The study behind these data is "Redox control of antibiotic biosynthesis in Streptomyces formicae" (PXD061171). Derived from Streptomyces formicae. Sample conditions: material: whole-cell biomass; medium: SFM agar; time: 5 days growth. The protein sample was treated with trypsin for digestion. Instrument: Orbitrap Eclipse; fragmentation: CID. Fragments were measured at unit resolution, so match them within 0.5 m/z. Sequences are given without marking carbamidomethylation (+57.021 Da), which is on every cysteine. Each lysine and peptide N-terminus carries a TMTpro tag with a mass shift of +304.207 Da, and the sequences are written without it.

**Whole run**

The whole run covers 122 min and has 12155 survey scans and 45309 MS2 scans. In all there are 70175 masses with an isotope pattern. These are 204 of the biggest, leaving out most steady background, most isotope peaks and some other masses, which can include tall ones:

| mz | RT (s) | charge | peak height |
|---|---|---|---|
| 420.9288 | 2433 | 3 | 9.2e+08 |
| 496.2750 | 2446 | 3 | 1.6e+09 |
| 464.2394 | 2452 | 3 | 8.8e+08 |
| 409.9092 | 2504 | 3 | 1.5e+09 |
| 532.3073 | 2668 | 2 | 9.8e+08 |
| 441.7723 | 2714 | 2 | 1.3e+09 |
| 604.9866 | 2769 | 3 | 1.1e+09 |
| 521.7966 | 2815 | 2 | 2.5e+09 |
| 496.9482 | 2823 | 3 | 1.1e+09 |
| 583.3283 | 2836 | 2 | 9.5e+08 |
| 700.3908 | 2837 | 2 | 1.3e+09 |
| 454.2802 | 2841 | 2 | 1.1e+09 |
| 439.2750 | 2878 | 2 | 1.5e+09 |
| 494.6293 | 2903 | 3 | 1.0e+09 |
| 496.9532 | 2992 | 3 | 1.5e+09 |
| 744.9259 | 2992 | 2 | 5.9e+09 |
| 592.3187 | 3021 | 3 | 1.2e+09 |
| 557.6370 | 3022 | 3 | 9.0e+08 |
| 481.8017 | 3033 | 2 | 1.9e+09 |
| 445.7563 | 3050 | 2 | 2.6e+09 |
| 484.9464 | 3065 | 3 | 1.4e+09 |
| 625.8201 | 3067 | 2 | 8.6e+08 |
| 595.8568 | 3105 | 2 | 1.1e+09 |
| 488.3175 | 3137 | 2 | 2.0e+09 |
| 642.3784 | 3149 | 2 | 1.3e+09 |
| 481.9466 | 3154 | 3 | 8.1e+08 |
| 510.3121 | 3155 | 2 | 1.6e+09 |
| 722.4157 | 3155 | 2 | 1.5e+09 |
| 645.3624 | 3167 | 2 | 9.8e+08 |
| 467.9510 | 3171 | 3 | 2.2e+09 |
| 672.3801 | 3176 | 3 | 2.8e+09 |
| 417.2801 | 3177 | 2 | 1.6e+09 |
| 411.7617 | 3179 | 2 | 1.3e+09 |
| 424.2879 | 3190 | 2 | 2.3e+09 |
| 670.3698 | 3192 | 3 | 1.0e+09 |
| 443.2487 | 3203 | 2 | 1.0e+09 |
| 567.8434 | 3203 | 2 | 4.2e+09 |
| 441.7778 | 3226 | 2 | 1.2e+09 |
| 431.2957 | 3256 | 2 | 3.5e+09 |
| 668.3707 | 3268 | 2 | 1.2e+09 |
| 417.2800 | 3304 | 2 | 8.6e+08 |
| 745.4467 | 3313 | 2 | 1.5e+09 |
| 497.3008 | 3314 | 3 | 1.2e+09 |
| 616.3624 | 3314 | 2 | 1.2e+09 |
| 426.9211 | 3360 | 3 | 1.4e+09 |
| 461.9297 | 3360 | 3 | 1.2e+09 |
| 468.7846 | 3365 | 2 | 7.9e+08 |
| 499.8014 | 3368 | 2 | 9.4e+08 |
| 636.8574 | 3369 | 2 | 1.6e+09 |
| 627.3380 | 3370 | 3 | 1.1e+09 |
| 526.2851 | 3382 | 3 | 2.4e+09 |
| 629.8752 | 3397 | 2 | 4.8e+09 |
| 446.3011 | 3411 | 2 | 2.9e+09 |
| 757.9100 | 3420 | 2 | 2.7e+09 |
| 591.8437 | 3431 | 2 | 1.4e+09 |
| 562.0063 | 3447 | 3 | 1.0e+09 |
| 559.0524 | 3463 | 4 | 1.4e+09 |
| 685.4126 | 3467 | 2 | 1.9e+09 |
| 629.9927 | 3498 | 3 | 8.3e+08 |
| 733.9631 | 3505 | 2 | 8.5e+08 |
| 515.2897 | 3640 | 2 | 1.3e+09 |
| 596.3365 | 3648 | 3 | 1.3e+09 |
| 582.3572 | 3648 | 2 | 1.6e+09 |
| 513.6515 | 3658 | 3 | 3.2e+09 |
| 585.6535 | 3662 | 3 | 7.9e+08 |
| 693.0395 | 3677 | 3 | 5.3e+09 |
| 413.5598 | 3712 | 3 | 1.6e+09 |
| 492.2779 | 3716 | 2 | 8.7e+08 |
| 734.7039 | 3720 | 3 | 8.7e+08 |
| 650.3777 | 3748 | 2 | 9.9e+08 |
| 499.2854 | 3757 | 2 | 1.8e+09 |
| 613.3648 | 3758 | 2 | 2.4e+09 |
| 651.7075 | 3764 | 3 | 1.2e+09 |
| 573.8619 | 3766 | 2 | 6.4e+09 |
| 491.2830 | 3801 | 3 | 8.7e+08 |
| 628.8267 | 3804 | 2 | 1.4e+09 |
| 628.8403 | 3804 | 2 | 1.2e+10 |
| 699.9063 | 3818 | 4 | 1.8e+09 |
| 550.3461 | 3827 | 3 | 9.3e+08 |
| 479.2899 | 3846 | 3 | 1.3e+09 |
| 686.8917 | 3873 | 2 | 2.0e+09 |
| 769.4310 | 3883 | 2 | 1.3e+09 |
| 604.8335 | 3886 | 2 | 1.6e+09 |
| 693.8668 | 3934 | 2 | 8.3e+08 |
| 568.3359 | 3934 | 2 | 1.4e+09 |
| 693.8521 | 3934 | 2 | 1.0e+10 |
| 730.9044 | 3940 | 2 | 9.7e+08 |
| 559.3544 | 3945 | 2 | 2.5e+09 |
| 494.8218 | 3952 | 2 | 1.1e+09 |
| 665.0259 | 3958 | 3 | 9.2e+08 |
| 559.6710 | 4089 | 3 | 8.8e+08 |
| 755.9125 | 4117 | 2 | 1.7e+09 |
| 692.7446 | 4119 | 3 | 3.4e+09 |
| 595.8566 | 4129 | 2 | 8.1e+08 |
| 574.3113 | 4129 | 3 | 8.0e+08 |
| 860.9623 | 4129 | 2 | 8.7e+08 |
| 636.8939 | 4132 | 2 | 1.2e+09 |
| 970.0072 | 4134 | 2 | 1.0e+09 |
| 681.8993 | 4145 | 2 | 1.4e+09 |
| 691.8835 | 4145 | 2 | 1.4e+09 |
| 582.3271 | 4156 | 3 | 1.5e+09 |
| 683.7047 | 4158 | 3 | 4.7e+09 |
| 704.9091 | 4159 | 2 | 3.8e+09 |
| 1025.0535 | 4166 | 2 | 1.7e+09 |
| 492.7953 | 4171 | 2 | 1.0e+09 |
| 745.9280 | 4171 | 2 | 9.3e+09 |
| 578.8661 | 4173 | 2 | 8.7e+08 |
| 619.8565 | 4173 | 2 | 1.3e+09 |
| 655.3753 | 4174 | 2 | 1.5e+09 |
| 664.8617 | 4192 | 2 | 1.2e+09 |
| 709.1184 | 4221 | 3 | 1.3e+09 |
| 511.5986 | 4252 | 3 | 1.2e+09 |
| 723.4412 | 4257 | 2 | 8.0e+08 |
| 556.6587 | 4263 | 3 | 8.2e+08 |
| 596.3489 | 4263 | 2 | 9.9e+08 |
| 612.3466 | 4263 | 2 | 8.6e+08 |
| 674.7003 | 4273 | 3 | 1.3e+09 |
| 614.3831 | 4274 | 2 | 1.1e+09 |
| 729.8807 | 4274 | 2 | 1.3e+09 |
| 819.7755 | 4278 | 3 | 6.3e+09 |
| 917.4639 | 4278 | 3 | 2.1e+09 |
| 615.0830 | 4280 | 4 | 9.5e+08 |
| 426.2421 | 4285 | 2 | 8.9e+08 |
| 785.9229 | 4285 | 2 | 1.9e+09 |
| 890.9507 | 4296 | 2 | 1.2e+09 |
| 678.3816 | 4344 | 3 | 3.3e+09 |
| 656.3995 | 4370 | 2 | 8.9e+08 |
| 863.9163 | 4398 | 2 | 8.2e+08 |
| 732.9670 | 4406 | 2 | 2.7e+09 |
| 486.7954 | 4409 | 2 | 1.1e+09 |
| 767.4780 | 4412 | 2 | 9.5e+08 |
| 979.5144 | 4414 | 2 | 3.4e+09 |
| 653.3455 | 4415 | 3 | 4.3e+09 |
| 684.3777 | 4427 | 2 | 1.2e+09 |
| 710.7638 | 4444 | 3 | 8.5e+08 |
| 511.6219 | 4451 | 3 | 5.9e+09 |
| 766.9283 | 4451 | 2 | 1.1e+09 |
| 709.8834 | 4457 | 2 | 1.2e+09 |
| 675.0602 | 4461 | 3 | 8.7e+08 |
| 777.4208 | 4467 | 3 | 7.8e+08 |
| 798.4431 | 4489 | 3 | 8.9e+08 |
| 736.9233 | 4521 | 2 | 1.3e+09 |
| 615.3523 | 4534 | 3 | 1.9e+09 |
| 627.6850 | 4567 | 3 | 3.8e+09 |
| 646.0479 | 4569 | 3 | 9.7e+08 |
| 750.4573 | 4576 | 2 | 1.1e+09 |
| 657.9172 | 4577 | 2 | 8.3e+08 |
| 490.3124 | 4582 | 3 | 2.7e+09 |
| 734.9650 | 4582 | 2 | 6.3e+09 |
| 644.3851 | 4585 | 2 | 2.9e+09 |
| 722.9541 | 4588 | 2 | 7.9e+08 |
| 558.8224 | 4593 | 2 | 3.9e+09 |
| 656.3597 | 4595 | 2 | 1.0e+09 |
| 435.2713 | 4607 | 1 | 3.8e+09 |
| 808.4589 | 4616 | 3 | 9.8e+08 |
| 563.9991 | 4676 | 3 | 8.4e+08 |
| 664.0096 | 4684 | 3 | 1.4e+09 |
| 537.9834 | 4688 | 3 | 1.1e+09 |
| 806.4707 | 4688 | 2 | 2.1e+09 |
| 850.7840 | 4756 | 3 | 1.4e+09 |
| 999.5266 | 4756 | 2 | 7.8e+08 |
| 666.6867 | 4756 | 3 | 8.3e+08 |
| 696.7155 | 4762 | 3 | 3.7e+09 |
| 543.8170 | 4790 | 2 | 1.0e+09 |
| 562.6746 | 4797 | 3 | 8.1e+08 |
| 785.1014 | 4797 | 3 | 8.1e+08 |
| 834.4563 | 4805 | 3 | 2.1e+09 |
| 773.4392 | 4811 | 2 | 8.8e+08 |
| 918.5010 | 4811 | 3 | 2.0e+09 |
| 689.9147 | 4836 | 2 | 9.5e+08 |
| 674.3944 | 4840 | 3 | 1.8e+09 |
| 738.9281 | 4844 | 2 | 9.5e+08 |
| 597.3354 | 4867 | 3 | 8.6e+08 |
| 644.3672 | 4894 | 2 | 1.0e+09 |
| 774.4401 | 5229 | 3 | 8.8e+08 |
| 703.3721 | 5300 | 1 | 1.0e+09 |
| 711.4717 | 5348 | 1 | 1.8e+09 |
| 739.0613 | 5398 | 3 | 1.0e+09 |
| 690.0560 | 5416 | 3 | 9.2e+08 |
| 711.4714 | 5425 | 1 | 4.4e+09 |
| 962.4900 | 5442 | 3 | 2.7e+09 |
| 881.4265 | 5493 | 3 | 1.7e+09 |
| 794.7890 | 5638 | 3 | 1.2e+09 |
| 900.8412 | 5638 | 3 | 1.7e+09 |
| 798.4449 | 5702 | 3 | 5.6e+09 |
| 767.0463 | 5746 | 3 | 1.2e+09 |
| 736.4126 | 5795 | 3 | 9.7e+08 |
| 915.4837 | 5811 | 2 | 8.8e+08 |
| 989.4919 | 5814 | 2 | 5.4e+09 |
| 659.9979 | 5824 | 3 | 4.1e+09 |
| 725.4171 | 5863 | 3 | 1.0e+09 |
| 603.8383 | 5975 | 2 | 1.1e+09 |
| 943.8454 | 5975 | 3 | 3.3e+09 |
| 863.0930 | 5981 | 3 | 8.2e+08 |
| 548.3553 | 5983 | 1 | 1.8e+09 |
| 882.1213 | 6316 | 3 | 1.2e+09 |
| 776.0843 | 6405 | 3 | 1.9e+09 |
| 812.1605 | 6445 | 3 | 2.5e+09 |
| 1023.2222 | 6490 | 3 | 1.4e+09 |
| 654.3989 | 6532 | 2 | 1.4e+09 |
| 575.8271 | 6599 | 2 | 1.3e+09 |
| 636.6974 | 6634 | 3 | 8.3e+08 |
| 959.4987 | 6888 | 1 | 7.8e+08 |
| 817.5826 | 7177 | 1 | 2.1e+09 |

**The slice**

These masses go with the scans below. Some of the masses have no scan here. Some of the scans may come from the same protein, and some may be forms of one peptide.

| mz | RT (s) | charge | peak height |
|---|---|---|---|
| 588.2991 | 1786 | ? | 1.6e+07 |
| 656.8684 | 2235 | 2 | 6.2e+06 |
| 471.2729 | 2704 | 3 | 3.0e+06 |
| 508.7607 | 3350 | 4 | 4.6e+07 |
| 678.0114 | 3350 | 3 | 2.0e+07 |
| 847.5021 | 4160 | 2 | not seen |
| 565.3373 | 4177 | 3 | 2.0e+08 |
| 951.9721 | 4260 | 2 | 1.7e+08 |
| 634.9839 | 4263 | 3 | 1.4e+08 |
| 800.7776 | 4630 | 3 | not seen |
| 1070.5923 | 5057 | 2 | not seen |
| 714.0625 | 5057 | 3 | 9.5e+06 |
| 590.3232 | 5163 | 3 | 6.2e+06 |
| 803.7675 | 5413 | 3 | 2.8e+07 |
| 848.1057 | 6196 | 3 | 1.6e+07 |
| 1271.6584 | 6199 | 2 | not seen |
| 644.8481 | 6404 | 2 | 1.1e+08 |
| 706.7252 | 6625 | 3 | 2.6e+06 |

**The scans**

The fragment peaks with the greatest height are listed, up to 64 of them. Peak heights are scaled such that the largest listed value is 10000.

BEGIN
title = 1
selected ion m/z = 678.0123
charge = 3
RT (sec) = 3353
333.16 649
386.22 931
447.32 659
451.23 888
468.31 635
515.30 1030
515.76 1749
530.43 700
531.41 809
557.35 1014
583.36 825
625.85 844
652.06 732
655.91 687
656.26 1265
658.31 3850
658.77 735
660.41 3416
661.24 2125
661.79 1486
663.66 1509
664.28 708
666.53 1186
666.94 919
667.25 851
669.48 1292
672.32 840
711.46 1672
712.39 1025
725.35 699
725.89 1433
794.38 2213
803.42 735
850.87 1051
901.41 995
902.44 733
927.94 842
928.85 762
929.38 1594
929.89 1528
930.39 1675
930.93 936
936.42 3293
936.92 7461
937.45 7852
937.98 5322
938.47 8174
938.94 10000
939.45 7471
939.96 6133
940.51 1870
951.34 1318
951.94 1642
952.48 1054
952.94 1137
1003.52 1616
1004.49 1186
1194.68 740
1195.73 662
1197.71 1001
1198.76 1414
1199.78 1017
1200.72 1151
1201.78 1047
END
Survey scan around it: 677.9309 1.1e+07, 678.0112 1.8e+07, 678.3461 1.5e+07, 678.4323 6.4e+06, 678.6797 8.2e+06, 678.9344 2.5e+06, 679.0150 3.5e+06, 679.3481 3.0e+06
Identified fragments: {"y3": 333.16, "y5": 583.36, "y6": 711.46, "y8": 1003.52, "b1": 468.31, "b3 2+": 386.22, "b5 2+": 515.30, "b7 2+": 661.79, "b8 2+": 725.35, "b10 2+": 850.87, "b11 2+": 901.41, "b12 2+": 929.38, "parent-H2O 3+": 672.32, "y8 M+1": 1004.49}
Best match: YFREEYEQHITGR
Probability correct: 0.90
Lower-ranked matches: nothing close

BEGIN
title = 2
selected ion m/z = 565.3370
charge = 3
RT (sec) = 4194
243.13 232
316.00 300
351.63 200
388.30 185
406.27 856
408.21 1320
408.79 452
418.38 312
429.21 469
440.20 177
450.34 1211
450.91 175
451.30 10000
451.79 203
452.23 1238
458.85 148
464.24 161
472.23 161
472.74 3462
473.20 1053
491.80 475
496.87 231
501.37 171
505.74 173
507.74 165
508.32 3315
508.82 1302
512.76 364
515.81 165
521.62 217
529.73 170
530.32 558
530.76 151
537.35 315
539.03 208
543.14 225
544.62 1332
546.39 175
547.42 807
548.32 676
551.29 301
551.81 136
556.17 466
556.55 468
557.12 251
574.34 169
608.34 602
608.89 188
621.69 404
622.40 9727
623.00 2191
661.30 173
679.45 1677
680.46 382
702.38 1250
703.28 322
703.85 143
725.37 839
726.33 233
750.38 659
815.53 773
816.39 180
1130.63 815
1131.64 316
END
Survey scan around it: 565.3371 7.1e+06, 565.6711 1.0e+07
Identified fragments: {"y1": 451.30, "y3": 679.45, "y4": 750.38, "y6 2+": 496.87, "b1": 406.27, "b4": 702.38, "b5": 815.53, "b5 2+": 408.21, "b6 2+": 472.74, "b7 2+": 508.32, "b8": 1130.63, "b9 2+": 622.40, "y2-NH3": 547.42, "y3 M+1": 680.46, "b4 M+1": 703.28, "b5 M+1": 816.39, "b8 M+1": 1131.64}
Best match: TPAQIEADIK
Probability correct: 0.99
Lower-ranked matches: nothing close

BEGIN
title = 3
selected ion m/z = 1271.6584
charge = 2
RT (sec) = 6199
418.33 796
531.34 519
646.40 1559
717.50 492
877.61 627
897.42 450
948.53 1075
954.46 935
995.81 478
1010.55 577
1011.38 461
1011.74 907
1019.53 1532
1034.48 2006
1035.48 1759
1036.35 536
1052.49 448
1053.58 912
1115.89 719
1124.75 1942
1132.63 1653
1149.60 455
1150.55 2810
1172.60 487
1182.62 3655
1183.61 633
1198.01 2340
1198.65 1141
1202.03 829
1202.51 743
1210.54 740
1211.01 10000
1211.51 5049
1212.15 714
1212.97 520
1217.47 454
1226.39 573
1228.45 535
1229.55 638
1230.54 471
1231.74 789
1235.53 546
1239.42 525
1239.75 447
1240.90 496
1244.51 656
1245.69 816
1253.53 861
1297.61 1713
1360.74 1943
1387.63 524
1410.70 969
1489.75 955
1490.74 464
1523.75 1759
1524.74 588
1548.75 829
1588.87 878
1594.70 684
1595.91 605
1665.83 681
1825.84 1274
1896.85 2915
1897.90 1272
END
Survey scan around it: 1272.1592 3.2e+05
Identified fragments: {"y7": 897.42, "y8": 954.46, "y9": 1053.58, "y10": 1182.62, "y11": 1297.61, "y12": 1410.70, "y13": 1523.75, "y14": 1594.70, "y15": 1665.83, "y16": 1825.84, "y17": 1896.85, "b1": 418.33, "b2": 531.34, "b3": 646.40, "b4": 717.50, "b5": 877.61, "b6": 948.53, "b7": 1019.53, "b8": 1132.63, "b9": 1245.69, "b10": 1360.74, "b11": 1489.75, "b12": 1588.87, "y10 M+1": 1183.61, "b11 M+1": 1490.74, "y13 M+1": 1524.74, "y17 M+1": 1897.90}
Best match: ILDACAALLDEVGYEELSTR
Probability correct: 0.99
Lower-ranked matches: nothing close

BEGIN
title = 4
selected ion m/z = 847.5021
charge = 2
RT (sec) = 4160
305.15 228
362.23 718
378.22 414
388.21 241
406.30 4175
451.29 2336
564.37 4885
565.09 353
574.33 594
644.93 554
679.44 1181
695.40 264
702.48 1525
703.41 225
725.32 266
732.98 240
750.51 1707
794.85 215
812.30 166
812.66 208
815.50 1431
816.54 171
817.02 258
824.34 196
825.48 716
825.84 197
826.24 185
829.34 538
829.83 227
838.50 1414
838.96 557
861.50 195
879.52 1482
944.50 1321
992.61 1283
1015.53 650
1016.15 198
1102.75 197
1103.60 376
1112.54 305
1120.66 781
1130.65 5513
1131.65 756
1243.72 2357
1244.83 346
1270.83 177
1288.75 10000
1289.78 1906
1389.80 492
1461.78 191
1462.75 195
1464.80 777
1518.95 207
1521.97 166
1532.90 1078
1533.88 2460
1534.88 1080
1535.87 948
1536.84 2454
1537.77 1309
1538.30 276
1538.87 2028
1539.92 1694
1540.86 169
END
The same neutral mass as scan 2, in a different charge state. Recurring here: scan 2's b1, b4, b5, b8, y1, y3 and y4.
Identified fragments: {"y1": 451.29, "y2": 564.37, "y3": 679.44, "y4": 750.51, "y5": 879.52, "y6": 992.61, "y7": 1120.66, "y9": 1288.75, "y9 2+": 644.93, "b1": 406.30, "b3": 574.33, "b4": 702.48, "b5": 815.50, "b6": 944.50, "b7": 1015.53, "b8": 1130.65, "b9": 1243.72, "y5-H2O": 861.50, "y7-NH3": 1103.60, "b8-H2O": 1112.54, "a1": 378.22, "parent-H2O 2+": 838.50, "b4 M+1": 703.41, "b5 M+1": 816.54, "b8 M+1": 1131.65, "b9 M+1": 1244.83, "y9 M+1": 1289.78}
Best match: TPAQIEADIK
Probability correct: 0.99
Lower-ranked matches: nothing close

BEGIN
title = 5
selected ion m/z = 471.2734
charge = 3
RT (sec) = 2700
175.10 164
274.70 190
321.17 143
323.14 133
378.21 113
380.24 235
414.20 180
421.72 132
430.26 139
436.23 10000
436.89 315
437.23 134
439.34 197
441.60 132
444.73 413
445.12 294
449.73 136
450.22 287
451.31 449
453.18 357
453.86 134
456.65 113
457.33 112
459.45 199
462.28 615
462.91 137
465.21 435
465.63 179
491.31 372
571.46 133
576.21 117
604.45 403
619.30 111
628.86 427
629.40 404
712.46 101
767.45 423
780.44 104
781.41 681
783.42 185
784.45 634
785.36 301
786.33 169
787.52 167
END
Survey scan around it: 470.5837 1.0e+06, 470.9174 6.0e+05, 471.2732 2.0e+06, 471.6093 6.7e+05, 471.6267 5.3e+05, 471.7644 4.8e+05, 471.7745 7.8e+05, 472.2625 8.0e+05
Identified fragments: none made
Best match: unidentified

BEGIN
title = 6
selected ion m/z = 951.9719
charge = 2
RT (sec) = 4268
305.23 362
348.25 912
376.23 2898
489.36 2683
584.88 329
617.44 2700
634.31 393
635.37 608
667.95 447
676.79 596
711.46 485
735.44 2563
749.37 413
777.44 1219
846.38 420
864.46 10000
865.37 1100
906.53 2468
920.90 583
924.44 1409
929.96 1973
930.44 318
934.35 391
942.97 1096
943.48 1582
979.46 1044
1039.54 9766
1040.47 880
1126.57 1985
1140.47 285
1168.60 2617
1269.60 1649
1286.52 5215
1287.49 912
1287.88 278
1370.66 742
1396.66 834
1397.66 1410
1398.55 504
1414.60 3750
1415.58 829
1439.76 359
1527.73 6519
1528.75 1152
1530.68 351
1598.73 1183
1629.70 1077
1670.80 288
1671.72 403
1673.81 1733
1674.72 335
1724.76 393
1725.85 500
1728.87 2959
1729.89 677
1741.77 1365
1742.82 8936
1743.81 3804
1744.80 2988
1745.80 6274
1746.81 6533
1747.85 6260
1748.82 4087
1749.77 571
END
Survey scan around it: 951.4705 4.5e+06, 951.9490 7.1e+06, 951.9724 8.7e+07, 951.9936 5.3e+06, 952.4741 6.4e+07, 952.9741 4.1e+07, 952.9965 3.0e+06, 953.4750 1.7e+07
Identified fragments: {"y5": 634.31, "y6": 735.44, "y7": 864.46, "y8": 979.46, "y9": 1126.57, "y10": 1286.52, "y11": 1414.60, "y12": 1527.73, "b1": 376.23, "b2": 489.36, "b3": 617.44, "b4": 777.44, "b5": 924.44, "b6": 1039.54, "b7": 1168.60, "b8": 1269.60, "b9": 1370.66, "b10": 1530.68, "b11": 1629.70, "b12": 1728.87, "y7-H2O": 846.38, "y11-H2O": 1396.66, "y11-NH3": 1397.66, "b5-H2O": 906.53, "a1": 348.25, "a4": 749.37, "parent-H2O 2+": 942.97, "y7 M+1": 865.37, "b6 M+1": 1040.47, "y10 M+1": 1287.49, "y11-NH3 M+1": 1398.55, "y11 M+1": 1415.58, "y12 M+1": 1528.75, "b12 M+1": 1729.89}
Best match: ALQCFDETTCVVR
Probability correct: 0.99
Lower-ranked matches: nothing close

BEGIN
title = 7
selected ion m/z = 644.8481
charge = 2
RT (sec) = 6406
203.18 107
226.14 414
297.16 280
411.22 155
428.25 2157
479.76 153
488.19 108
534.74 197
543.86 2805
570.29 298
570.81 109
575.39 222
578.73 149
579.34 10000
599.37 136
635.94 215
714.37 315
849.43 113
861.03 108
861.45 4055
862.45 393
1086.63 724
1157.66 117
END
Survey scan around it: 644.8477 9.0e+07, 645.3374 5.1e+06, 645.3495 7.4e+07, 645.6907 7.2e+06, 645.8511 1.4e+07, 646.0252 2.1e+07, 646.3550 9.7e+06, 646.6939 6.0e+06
Identified fragments: {"y2": 203.18, "y4": 428.25, "y5": 575.39, "b2": 599.37, "b3": 714.37, "b4": 861.45, "b6": 1086.63, "b6 2+": 543.86, "b7": 1157.66, "y4-NH3": 411.22, "parent-H2O 2+": 635.94, "b4 M+1": 862.45}
Best match: FFDFPQAL
Probability correct: 0.99
Lower-ranked matches: nothing close

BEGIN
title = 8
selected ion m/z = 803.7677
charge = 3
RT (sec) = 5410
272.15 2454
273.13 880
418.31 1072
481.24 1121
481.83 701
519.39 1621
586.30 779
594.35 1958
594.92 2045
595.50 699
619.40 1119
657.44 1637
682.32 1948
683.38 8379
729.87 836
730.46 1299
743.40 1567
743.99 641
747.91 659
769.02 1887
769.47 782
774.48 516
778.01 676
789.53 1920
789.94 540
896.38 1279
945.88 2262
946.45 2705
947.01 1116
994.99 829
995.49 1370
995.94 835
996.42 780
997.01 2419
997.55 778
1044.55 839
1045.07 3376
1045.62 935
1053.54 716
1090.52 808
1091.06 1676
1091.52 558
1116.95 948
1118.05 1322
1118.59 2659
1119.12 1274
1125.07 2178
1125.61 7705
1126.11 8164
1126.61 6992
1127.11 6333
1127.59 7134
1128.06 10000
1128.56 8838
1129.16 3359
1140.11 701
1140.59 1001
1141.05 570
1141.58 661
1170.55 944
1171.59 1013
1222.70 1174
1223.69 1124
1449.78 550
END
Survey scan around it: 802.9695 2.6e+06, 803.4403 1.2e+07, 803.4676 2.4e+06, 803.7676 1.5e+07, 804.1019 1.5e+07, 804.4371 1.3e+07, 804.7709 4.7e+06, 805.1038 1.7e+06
Identified fragments: {"y5": 619.40, "y8 2+": 481.24, "y9": 1090.52, "y10 2+": 594.35, "y16 2+": 946.45, "b1": 418.31, "b2": 519.39, "b8": 1222.70, "b13 2+": 896.38, "b15 2+": 995.49, "b16 2+": 1044.55, "b17 2+": 1118.59, "y6-H2O": 730.46, "a4": 774.48, "b8 M+1": 1223.69}
Best match: LTPWFGSEPERGEVVVFR
Probability correct: 0.90
Lower-ranked matches: nothing close

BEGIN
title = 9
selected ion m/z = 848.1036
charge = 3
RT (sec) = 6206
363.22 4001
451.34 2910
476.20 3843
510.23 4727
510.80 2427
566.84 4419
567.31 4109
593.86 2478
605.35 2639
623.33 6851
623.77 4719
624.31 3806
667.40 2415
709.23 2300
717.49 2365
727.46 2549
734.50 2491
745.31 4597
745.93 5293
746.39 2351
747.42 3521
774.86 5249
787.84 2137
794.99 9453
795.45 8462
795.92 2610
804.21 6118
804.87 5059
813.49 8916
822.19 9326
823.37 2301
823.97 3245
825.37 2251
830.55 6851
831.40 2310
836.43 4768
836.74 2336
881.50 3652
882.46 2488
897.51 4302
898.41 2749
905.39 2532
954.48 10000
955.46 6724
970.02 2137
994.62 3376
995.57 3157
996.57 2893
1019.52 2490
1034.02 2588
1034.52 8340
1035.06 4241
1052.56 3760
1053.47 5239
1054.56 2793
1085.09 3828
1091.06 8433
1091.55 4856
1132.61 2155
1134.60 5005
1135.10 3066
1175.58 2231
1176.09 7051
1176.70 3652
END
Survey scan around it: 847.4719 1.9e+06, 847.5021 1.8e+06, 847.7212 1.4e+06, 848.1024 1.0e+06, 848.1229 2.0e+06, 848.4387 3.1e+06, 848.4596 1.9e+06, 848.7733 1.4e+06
The same neutral mass as scan 3, at another charge and at about the same time. Recurring here: scan 3's b4, b7, b8, y7, y8 and y9.
Identified fragments: {"y3": 363.22, "y4": 476.20, "y5": 605.35, "y6": 734.50, "y7": 897.51, "y8": 954.48, "y9": 1053.47, "b4": 717.49, "b7": 1019.52, "b8": 1132.61, "b11 2+": 745.31, "b12 2+": 794.99, "b16 2+": 1034.02, "b19-H2O 2+": 1175.58, "y7 M+1": 898.41, "y8 M+1": 955.46, "y9 M+1": 1054.56}
Best match: ILDACAALLDEVGYEELSTR
Probability correct: 0.99
Lower-ranked matches: nothing close

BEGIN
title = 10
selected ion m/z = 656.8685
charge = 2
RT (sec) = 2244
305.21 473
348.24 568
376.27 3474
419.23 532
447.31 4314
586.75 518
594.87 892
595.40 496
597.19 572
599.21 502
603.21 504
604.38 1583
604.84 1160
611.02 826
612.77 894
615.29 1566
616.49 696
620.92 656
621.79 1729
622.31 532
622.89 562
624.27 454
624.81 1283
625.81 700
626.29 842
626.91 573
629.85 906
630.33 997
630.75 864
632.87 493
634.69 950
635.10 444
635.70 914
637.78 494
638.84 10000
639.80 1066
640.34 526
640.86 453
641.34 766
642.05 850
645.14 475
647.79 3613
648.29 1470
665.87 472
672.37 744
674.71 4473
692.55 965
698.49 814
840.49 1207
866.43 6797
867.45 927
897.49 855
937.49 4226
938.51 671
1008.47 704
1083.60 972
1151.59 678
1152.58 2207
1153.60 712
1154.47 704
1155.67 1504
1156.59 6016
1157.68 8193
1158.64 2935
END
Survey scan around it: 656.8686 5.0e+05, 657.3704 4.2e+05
Identified fragments: none made
Best match: not identified

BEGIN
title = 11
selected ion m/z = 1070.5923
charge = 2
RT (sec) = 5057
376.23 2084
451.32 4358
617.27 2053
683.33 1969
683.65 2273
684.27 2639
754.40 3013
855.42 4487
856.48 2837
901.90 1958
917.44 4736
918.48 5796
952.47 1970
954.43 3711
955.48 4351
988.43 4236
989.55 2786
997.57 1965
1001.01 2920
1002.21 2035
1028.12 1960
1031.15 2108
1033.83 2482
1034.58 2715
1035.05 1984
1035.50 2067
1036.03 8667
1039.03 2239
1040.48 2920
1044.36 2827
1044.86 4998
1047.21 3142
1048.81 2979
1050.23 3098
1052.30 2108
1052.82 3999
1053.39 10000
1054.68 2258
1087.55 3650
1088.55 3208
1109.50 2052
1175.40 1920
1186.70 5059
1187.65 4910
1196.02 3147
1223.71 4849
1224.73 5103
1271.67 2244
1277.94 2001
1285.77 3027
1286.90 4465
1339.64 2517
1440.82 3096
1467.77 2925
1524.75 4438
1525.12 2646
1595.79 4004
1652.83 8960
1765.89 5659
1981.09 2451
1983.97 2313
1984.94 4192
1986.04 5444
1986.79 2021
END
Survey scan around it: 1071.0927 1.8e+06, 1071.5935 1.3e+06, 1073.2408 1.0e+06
Identified fragments: {"y5": 683.33, "y6": 754.40, "y7": 855.42, "y8": 954.43, "y9": 1053.39, "y11": 1223.71, "b1": 376.23, "b4": 617.27, "b8": 917.44, "b9": 988.43, "b10": 1087.55, "b11": 1186.70, "b12": 1285.77, "y7 M+1": 856.48, "b9 M+1": 989.55}
Best match: ALGAGGADAVVVTAPFYTR
Probability correct: 0.99
Lower-ranked matches: nothing close

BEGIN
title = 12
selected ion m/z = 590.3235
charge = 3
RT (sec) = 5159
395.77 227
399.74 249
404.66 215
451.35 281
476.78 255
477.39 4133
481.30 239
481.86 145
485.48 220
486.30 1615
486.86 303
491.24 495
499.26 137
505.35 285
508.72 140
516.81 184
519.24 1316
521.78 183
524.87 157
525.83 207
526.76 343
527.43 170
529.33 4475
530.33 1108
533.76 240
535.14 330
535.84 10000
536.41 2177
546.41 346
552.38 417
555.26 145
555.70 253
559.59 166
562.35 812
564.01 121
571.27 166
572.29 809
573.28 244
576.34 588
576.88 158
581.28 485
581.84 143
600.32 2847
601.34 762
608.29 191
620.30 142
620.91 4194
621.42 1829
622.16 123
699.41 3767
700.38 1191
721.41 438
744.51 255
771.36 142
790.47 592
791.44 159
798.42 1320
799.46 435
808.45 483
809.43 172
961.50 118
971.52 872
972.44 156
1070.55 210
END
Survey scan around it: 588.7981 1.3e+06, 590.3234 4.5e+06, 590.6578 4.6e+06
Identified fragments: {"y4": 529.33, "y5": 600.32, "y6": 699.41, "y7": 798.42, "y7 2+": 399.74, "y8": 961.50, "y8 2+": 481.30, "y10 2+": 581.28, "b4": 721.41, "b5": 808.45, "b6": 971.52, "b6 2+": 486.30, "b7": 1070.55, "b7 2+": 535.84, "b9 2+": 620.91, "y10-H2O 2+": 572.29, "b5-H2O": 790.47, "b6-H2O 2+": 477.39, "b7-H2O 2+": 526.76, "b8-H2O 2+": 576.34, "a2": 451.35, "y4 M+1": 530.33, "y5 M+1": 601.34, "y6 M+1": 700.38, "b5-H2O M+1": 791.44, "y7 M+1": 799.46, "b5 M+1": 809.43, "b6 M+1": 972.44}
Best match: SSELSYVVAPWAR
Probability correct: 0.99
Lower-ranked matches: nothing close

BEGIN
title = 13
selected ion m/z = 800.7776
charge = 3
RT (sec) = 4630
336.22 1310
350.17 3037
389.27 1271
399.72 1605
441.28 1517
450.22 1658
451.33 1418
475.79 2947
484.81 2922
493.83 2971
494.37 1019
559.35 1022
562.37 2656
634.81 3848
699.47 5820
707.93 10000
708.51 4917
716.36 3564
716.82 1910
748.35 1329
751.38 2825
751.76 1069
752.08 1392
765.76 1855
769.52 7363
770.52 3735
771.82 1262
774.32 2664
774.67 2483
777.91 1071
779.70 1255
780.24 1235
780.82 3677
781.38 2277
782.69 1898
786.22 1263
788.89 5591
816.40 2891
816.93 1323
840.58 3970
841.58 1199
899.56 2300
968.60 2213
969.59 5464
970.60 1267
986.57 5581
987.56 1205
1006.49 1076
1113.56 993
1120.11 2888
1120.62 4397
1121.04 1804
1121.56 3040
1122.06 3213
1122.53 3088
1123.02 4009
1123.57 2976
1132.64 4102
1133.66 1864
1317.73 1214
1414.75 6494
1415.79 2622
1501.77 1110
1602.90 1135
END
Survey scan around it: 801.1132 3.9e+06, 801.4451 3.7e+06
Identified fragments: {"y3": 389.27, "y5": 559.35, "y7": 769.52, "y8": 840.58, "y9": 969.59, "y10": 1132.64, "y12": 1317.73, "y13": 1414.75, "y13 2+": 707.93, "y14": 1501.77, "y14 2+": 751.38, "y15": 1602.90, "b3": 562.37, "b4": 699.47, "b4 2+": 350.17, "b5 2+": 399.72, "b6": 899.56, "b6 2+": 450.22, "b7": 986.57, "b7 2+": 493.83, "b10 2+": 634.81, "b11 2+": 716.36, "b12 2+": 780.82, "b13 2+": 816.40, "b17 2+": 1006.49, "b19 2+": 1113.56, "b7-H2O": 968.60, "y7 M+1": 770.52, "y8 M+1": 841.58, "y9 M+1": 970.60, "b7 M+1": 987.56, "y10 M+1": 1133.66, "y13 M+1": 1415.79}
Best match: LSGHVTSPGQYEAPLGITLR
Probability correct: 0.99
Lower-ranked matches: nothing close

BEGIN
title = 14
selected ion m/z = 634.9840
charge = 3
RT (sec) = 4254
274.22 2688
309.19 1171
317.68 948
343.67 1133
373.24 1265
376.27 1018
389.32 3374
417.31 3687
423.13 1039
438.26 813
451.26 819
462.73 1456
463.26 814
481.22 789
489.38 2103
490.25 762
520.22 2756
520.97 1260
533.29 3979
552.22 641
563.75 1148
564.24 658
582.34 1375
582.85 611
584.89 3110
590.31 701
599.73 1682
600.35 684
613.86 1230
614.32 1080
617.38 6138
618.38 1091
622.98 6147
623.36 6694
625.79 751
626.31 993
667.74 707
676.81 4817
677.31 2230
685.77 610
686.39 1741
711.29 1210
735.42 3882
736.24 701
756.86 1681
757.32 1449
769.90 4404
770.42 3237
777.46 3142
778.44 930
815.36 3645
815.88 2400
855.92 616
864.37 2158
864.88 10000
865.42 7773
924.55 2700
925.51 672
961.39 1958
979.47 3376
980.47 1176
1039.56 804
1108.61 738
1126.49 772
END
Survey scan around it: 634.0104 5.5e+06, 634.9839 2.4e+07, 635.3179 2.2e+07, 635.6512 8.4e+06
The same neutral mass as scan 6, in a different charge state and at about the same time. Recurring here: scan 6's b3, b4, b5, b6, y6, y7, y8 and y9.
Identified fragments: {"y2": 274.22, "y3": 373.24, "y4": 533.29, "y5 2+": 317.68, "y6": 735.42, "y7": 864.37, "y8": 979.47, "y9": 1126.49, "y9 2+": 563.75, "b1": 376.27, "b2": 489.38, "b3": 617.38, "b4": 777.46, "b5": 924.55, "b6": 1039.56, "b6 2+": 520.22, "b7 2+": 584.89, "b9 2+": 685.77, "b11 2+": 815.36, "b12 2+": 864.88, "y8-H2O 2+": 481.22, "y9-H2O": 1108.61, "b3-NH3": 600.35, "b8-H2O 2+": 626.31, "b9-H2O 2+": 676.81, "b10-H2O 2+": 756.86, "b12-H2O 2+": 855.92, "b3 M+1": 618.38, "y6 M+1": 736.24, "b4 M+1": 778.44, "b5 M+1": 925.51, "y8 M+1": 980.47}
Best match: ALQCFDETTCVVR
Probability correct: 0.99
Lower-ranked matches: nothing close

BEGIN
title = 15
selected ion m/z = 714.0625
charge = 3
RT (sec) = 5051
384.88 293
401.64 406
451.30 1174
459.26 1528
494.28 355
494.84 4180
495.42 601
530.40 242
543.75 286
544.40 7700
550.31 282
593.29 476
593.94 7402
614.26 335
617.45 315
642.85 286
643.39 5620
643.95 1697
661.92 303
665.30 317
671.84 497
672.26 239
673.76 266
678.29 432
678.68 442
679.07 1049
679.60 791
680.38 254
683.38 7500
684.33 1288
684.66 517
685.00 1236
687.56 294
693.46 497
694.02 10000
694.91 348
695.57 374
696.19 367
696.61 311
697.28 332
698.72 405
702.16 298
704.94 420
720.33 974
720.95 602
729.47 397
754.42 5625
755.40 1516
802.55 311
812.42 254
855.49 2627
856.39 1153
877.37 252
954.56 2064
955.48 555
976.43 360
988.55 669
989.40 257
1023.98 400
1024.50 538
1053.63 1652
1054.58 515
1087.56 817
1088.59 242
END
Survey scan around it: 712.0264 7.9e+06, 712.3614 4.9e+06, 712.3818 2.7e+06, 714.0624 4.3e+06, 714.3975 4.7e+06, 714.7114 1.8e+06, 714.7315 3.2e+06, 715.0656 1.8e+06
The same neutral mass as scan 11, at another charge and at about the same time. Recurring here: scan 11's b4, b9, b10, y5, y6, y7, y8 and y9.
Identified fragments: {"y5": 683.38, "y6": 754.42, "y7": 855.49, "y8": 954.56, "y9": 1053.63, "b4": 617.45, "b7": 802.55, "b8 2+": 459.26, "b9": 988.55, "b9 2+": 494.84, "b10": 1087.56, "b10 2+": 544.40, "b11 2+": 593.94, "b12 2+": 643.39, "b13 2+": 694.02, "b14 2+": 729.47, "b13-H2O 2+": 685.00, "y5 M+1": 684.33, "y6 M+1": 755.40, "y7 M+1": 856.39, "y8 M+1": 955.48, "b9 M+1": 989.40, "y9 M+1": 1054.58, "b10 M+1": 1088.59}
Best match: ALGAGGADAVVVTAPFYTR
Probability correct: 0.99
Lower-ranked matches: nothing close

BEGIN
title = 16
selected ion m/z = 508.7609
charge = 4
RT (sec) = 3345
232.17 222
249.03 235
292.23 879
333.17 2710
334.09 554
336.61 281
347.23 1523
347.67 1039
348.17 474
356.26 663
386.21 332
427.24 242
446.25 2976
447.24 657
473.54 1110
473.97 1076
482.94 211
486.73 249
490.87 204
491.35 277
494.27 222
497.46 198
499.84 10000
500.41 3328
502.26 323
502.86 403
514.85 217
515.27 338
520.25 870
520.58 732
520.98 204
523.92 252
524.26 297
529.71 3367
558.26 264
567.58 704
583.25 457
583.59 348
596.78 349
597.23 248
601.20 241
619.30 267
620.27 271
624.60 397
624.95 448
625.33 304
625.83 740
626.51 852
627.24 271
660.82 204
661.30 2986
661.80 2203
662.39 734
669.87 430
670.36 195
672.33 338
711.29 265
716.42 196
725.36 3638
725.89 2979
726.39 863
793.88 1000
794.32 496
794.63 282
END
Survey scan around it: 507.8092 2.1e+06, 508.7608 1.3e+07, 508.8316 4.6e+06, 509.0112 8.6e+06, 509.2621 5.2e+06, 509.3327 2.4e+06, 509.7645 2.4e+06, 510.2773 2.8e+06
The same neutral mass as scan 1, at another charge and at about the same time. The peaks in common include scan 1's b7 2+, b8 2+, y3 and y5.
Identified fragments: {"y2": 232.17, "y3": 333.17, "y4": 446.25, "y5": 583.25, "y5 2+": 292.23, "y11 3+": 473.54, "b7 2+": 661.30, "b8 2+": 725.36, "b9 2+": 793.88, "b9 3+": 529.71, "y6-H2O 2+": 347.23, "y4 M+1": 447.24}
Best match: YFREEYEQHITGR
Probability correct: 0.99
Lower-ranked matches: nothing close

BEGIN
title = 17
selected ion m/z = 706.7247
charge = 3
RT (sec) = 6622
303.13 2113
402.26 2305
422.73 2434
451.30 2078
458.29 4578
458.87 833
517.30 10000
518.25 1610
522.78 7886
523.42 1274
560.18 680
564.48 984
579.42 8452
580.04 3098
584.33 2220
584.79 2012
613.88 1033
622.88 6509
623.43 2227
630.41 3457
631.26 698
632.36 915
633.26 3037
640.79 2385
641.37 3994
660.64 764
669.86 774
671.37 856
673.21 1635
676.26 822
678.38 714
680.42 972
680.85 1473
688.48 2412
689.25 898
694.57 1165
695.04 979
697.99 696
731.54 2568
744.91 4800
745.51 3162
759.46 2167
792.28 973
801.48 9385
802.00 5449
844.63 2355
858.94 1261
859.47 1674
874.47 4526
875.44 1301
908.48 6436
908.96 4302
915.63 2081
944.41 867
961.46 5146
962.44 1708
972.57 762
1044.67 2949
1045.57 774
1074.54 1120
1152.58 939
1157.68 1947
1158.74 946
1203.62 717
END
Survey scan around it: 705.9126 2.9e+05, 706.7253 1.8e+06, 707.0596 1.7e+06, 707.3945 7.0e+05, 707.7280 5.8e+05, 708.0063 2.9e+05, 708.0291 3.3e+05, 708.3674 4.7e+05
Identified fragments: {"y2": 303.13, "y3": 402.26, "y4": 517.30, "y5": 630.41, "y6": 759.46, "y7": 874.47, "y8": 961.46, "y9": 1074.54, "y10": 1203.62, "y12 2+": 694.57, "b4": 731.54, "b5": 844.63, "b6": 915.63, "b7": 1044.67, "b8": 1157.68, "b8 2+": 579.42, "b9 2+": 622.88, "b10 2+": 680.42, "b11 2+": 744.91, "b12 2+": 801.48, "b13 2+": 858.94, "b14 2+": 908.48, "b15 2+": 972.57, "b9-H2O 2+": 613.88, "y4 M+1": 518.25, "y5 M+1": 631.26, "y7 M+1": 875.44, "y8 M+1": 962.44, "b7 M+1": 1045.57, "b8 M+1": 1158.74}
Best match: LLAEIAELSDEIDVQR
Probability correct: 0.99
Lower-ranked matches: nothing close

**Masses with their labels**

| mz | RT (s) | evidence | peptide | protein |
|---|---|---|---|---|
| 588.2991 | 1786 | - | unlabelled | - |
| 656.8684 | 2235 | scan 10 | unlabelled | - |
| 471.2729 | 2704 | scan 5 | unlabelled | - |
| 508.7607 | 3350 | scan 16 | YFREEYEQHITGR | NADH-quinone oxidoreductase subunit F (A0A291QD61) |
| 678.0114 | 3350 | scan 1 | YFREEYEQHITGR | NADH-quinone oxidoreductase subunit F (A0A291QD61) |
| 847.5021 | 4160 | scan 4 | TPAQIEADIK | Cytoplasmic membrane protein FsxA (A0A291Q8U8) |
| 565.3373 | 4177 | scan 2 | TPAQIEADIK | Cytoplasmic membrane protein FsxA (A0A291Q8U8) |
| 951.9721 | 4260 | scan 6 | ALQCFDETTCVVR | NADH-quinone oxidoreductase subunit F (A0A291QD61) |
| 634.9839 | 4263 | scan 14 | ALQCFDETTCVVR | NADH-quinone oxidoreductase subunit F (A0A291QD61) |
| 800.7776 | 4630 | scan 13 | LSGHVTSPGQYEAPLGITLR | NADH-quinone oxidoreductase subunit F (A0A291QD61) |
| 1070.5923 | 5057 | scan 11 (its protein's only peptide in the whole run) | ALGAGGADAVVVTAPFYTR | 4-hydroxy-tetrahydrodipicolinate synthase (A0A291Q818) (rests on one peptide) |
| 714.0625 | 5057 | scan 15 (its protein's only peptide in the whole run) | ALGAGGADAVVVTAPFYTR | 4-hydroxy-tetrahydrodipicolinate synthase (A0A291Q818) (rests on one peptide) |
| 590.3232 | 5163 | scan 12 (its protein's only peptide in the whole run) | SSELSYVVAPWAR | N-acetyltransferase domain-containing protein (A0A291Q3M1) (rests on one peptide) |
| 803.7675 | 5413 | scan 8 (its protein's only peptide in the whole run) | LTPWFGSEPERGEVVVFR | Signal peptidase I (A0A291QG76) (rests on one peptide) |
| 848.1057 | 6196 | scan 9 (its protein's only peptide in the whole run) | ILDACAALLDEVGYEELSTR | Transcriptional regulator, TetR family (A0A291Q4Y7) (rests on one peptide) |
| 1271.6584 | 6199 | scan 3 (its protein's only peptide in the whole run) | ILDACAALLDEVGYEELSTR | Transcriptional regulator, TetR family (A0A291Q4Y7) (rests on one peptide) |
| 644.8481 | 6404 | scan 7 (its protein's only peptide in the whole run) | FFDFPQAL | FAD-linked oxidoreductase family (A0A291QBF2) (rests on one peptide) |
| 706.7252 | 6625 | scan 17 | LLAEIAELSDEIDVQR | atpC |

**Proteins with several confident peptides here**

- Scans 1, 6, 13, 14 and 16: 3 peptides of NADH-quinone oxidoreductase subunit F (KY5_4712, A0A291QD61). These scans cover residues 257-276, 329-341 and 417-429 of its 453 residues.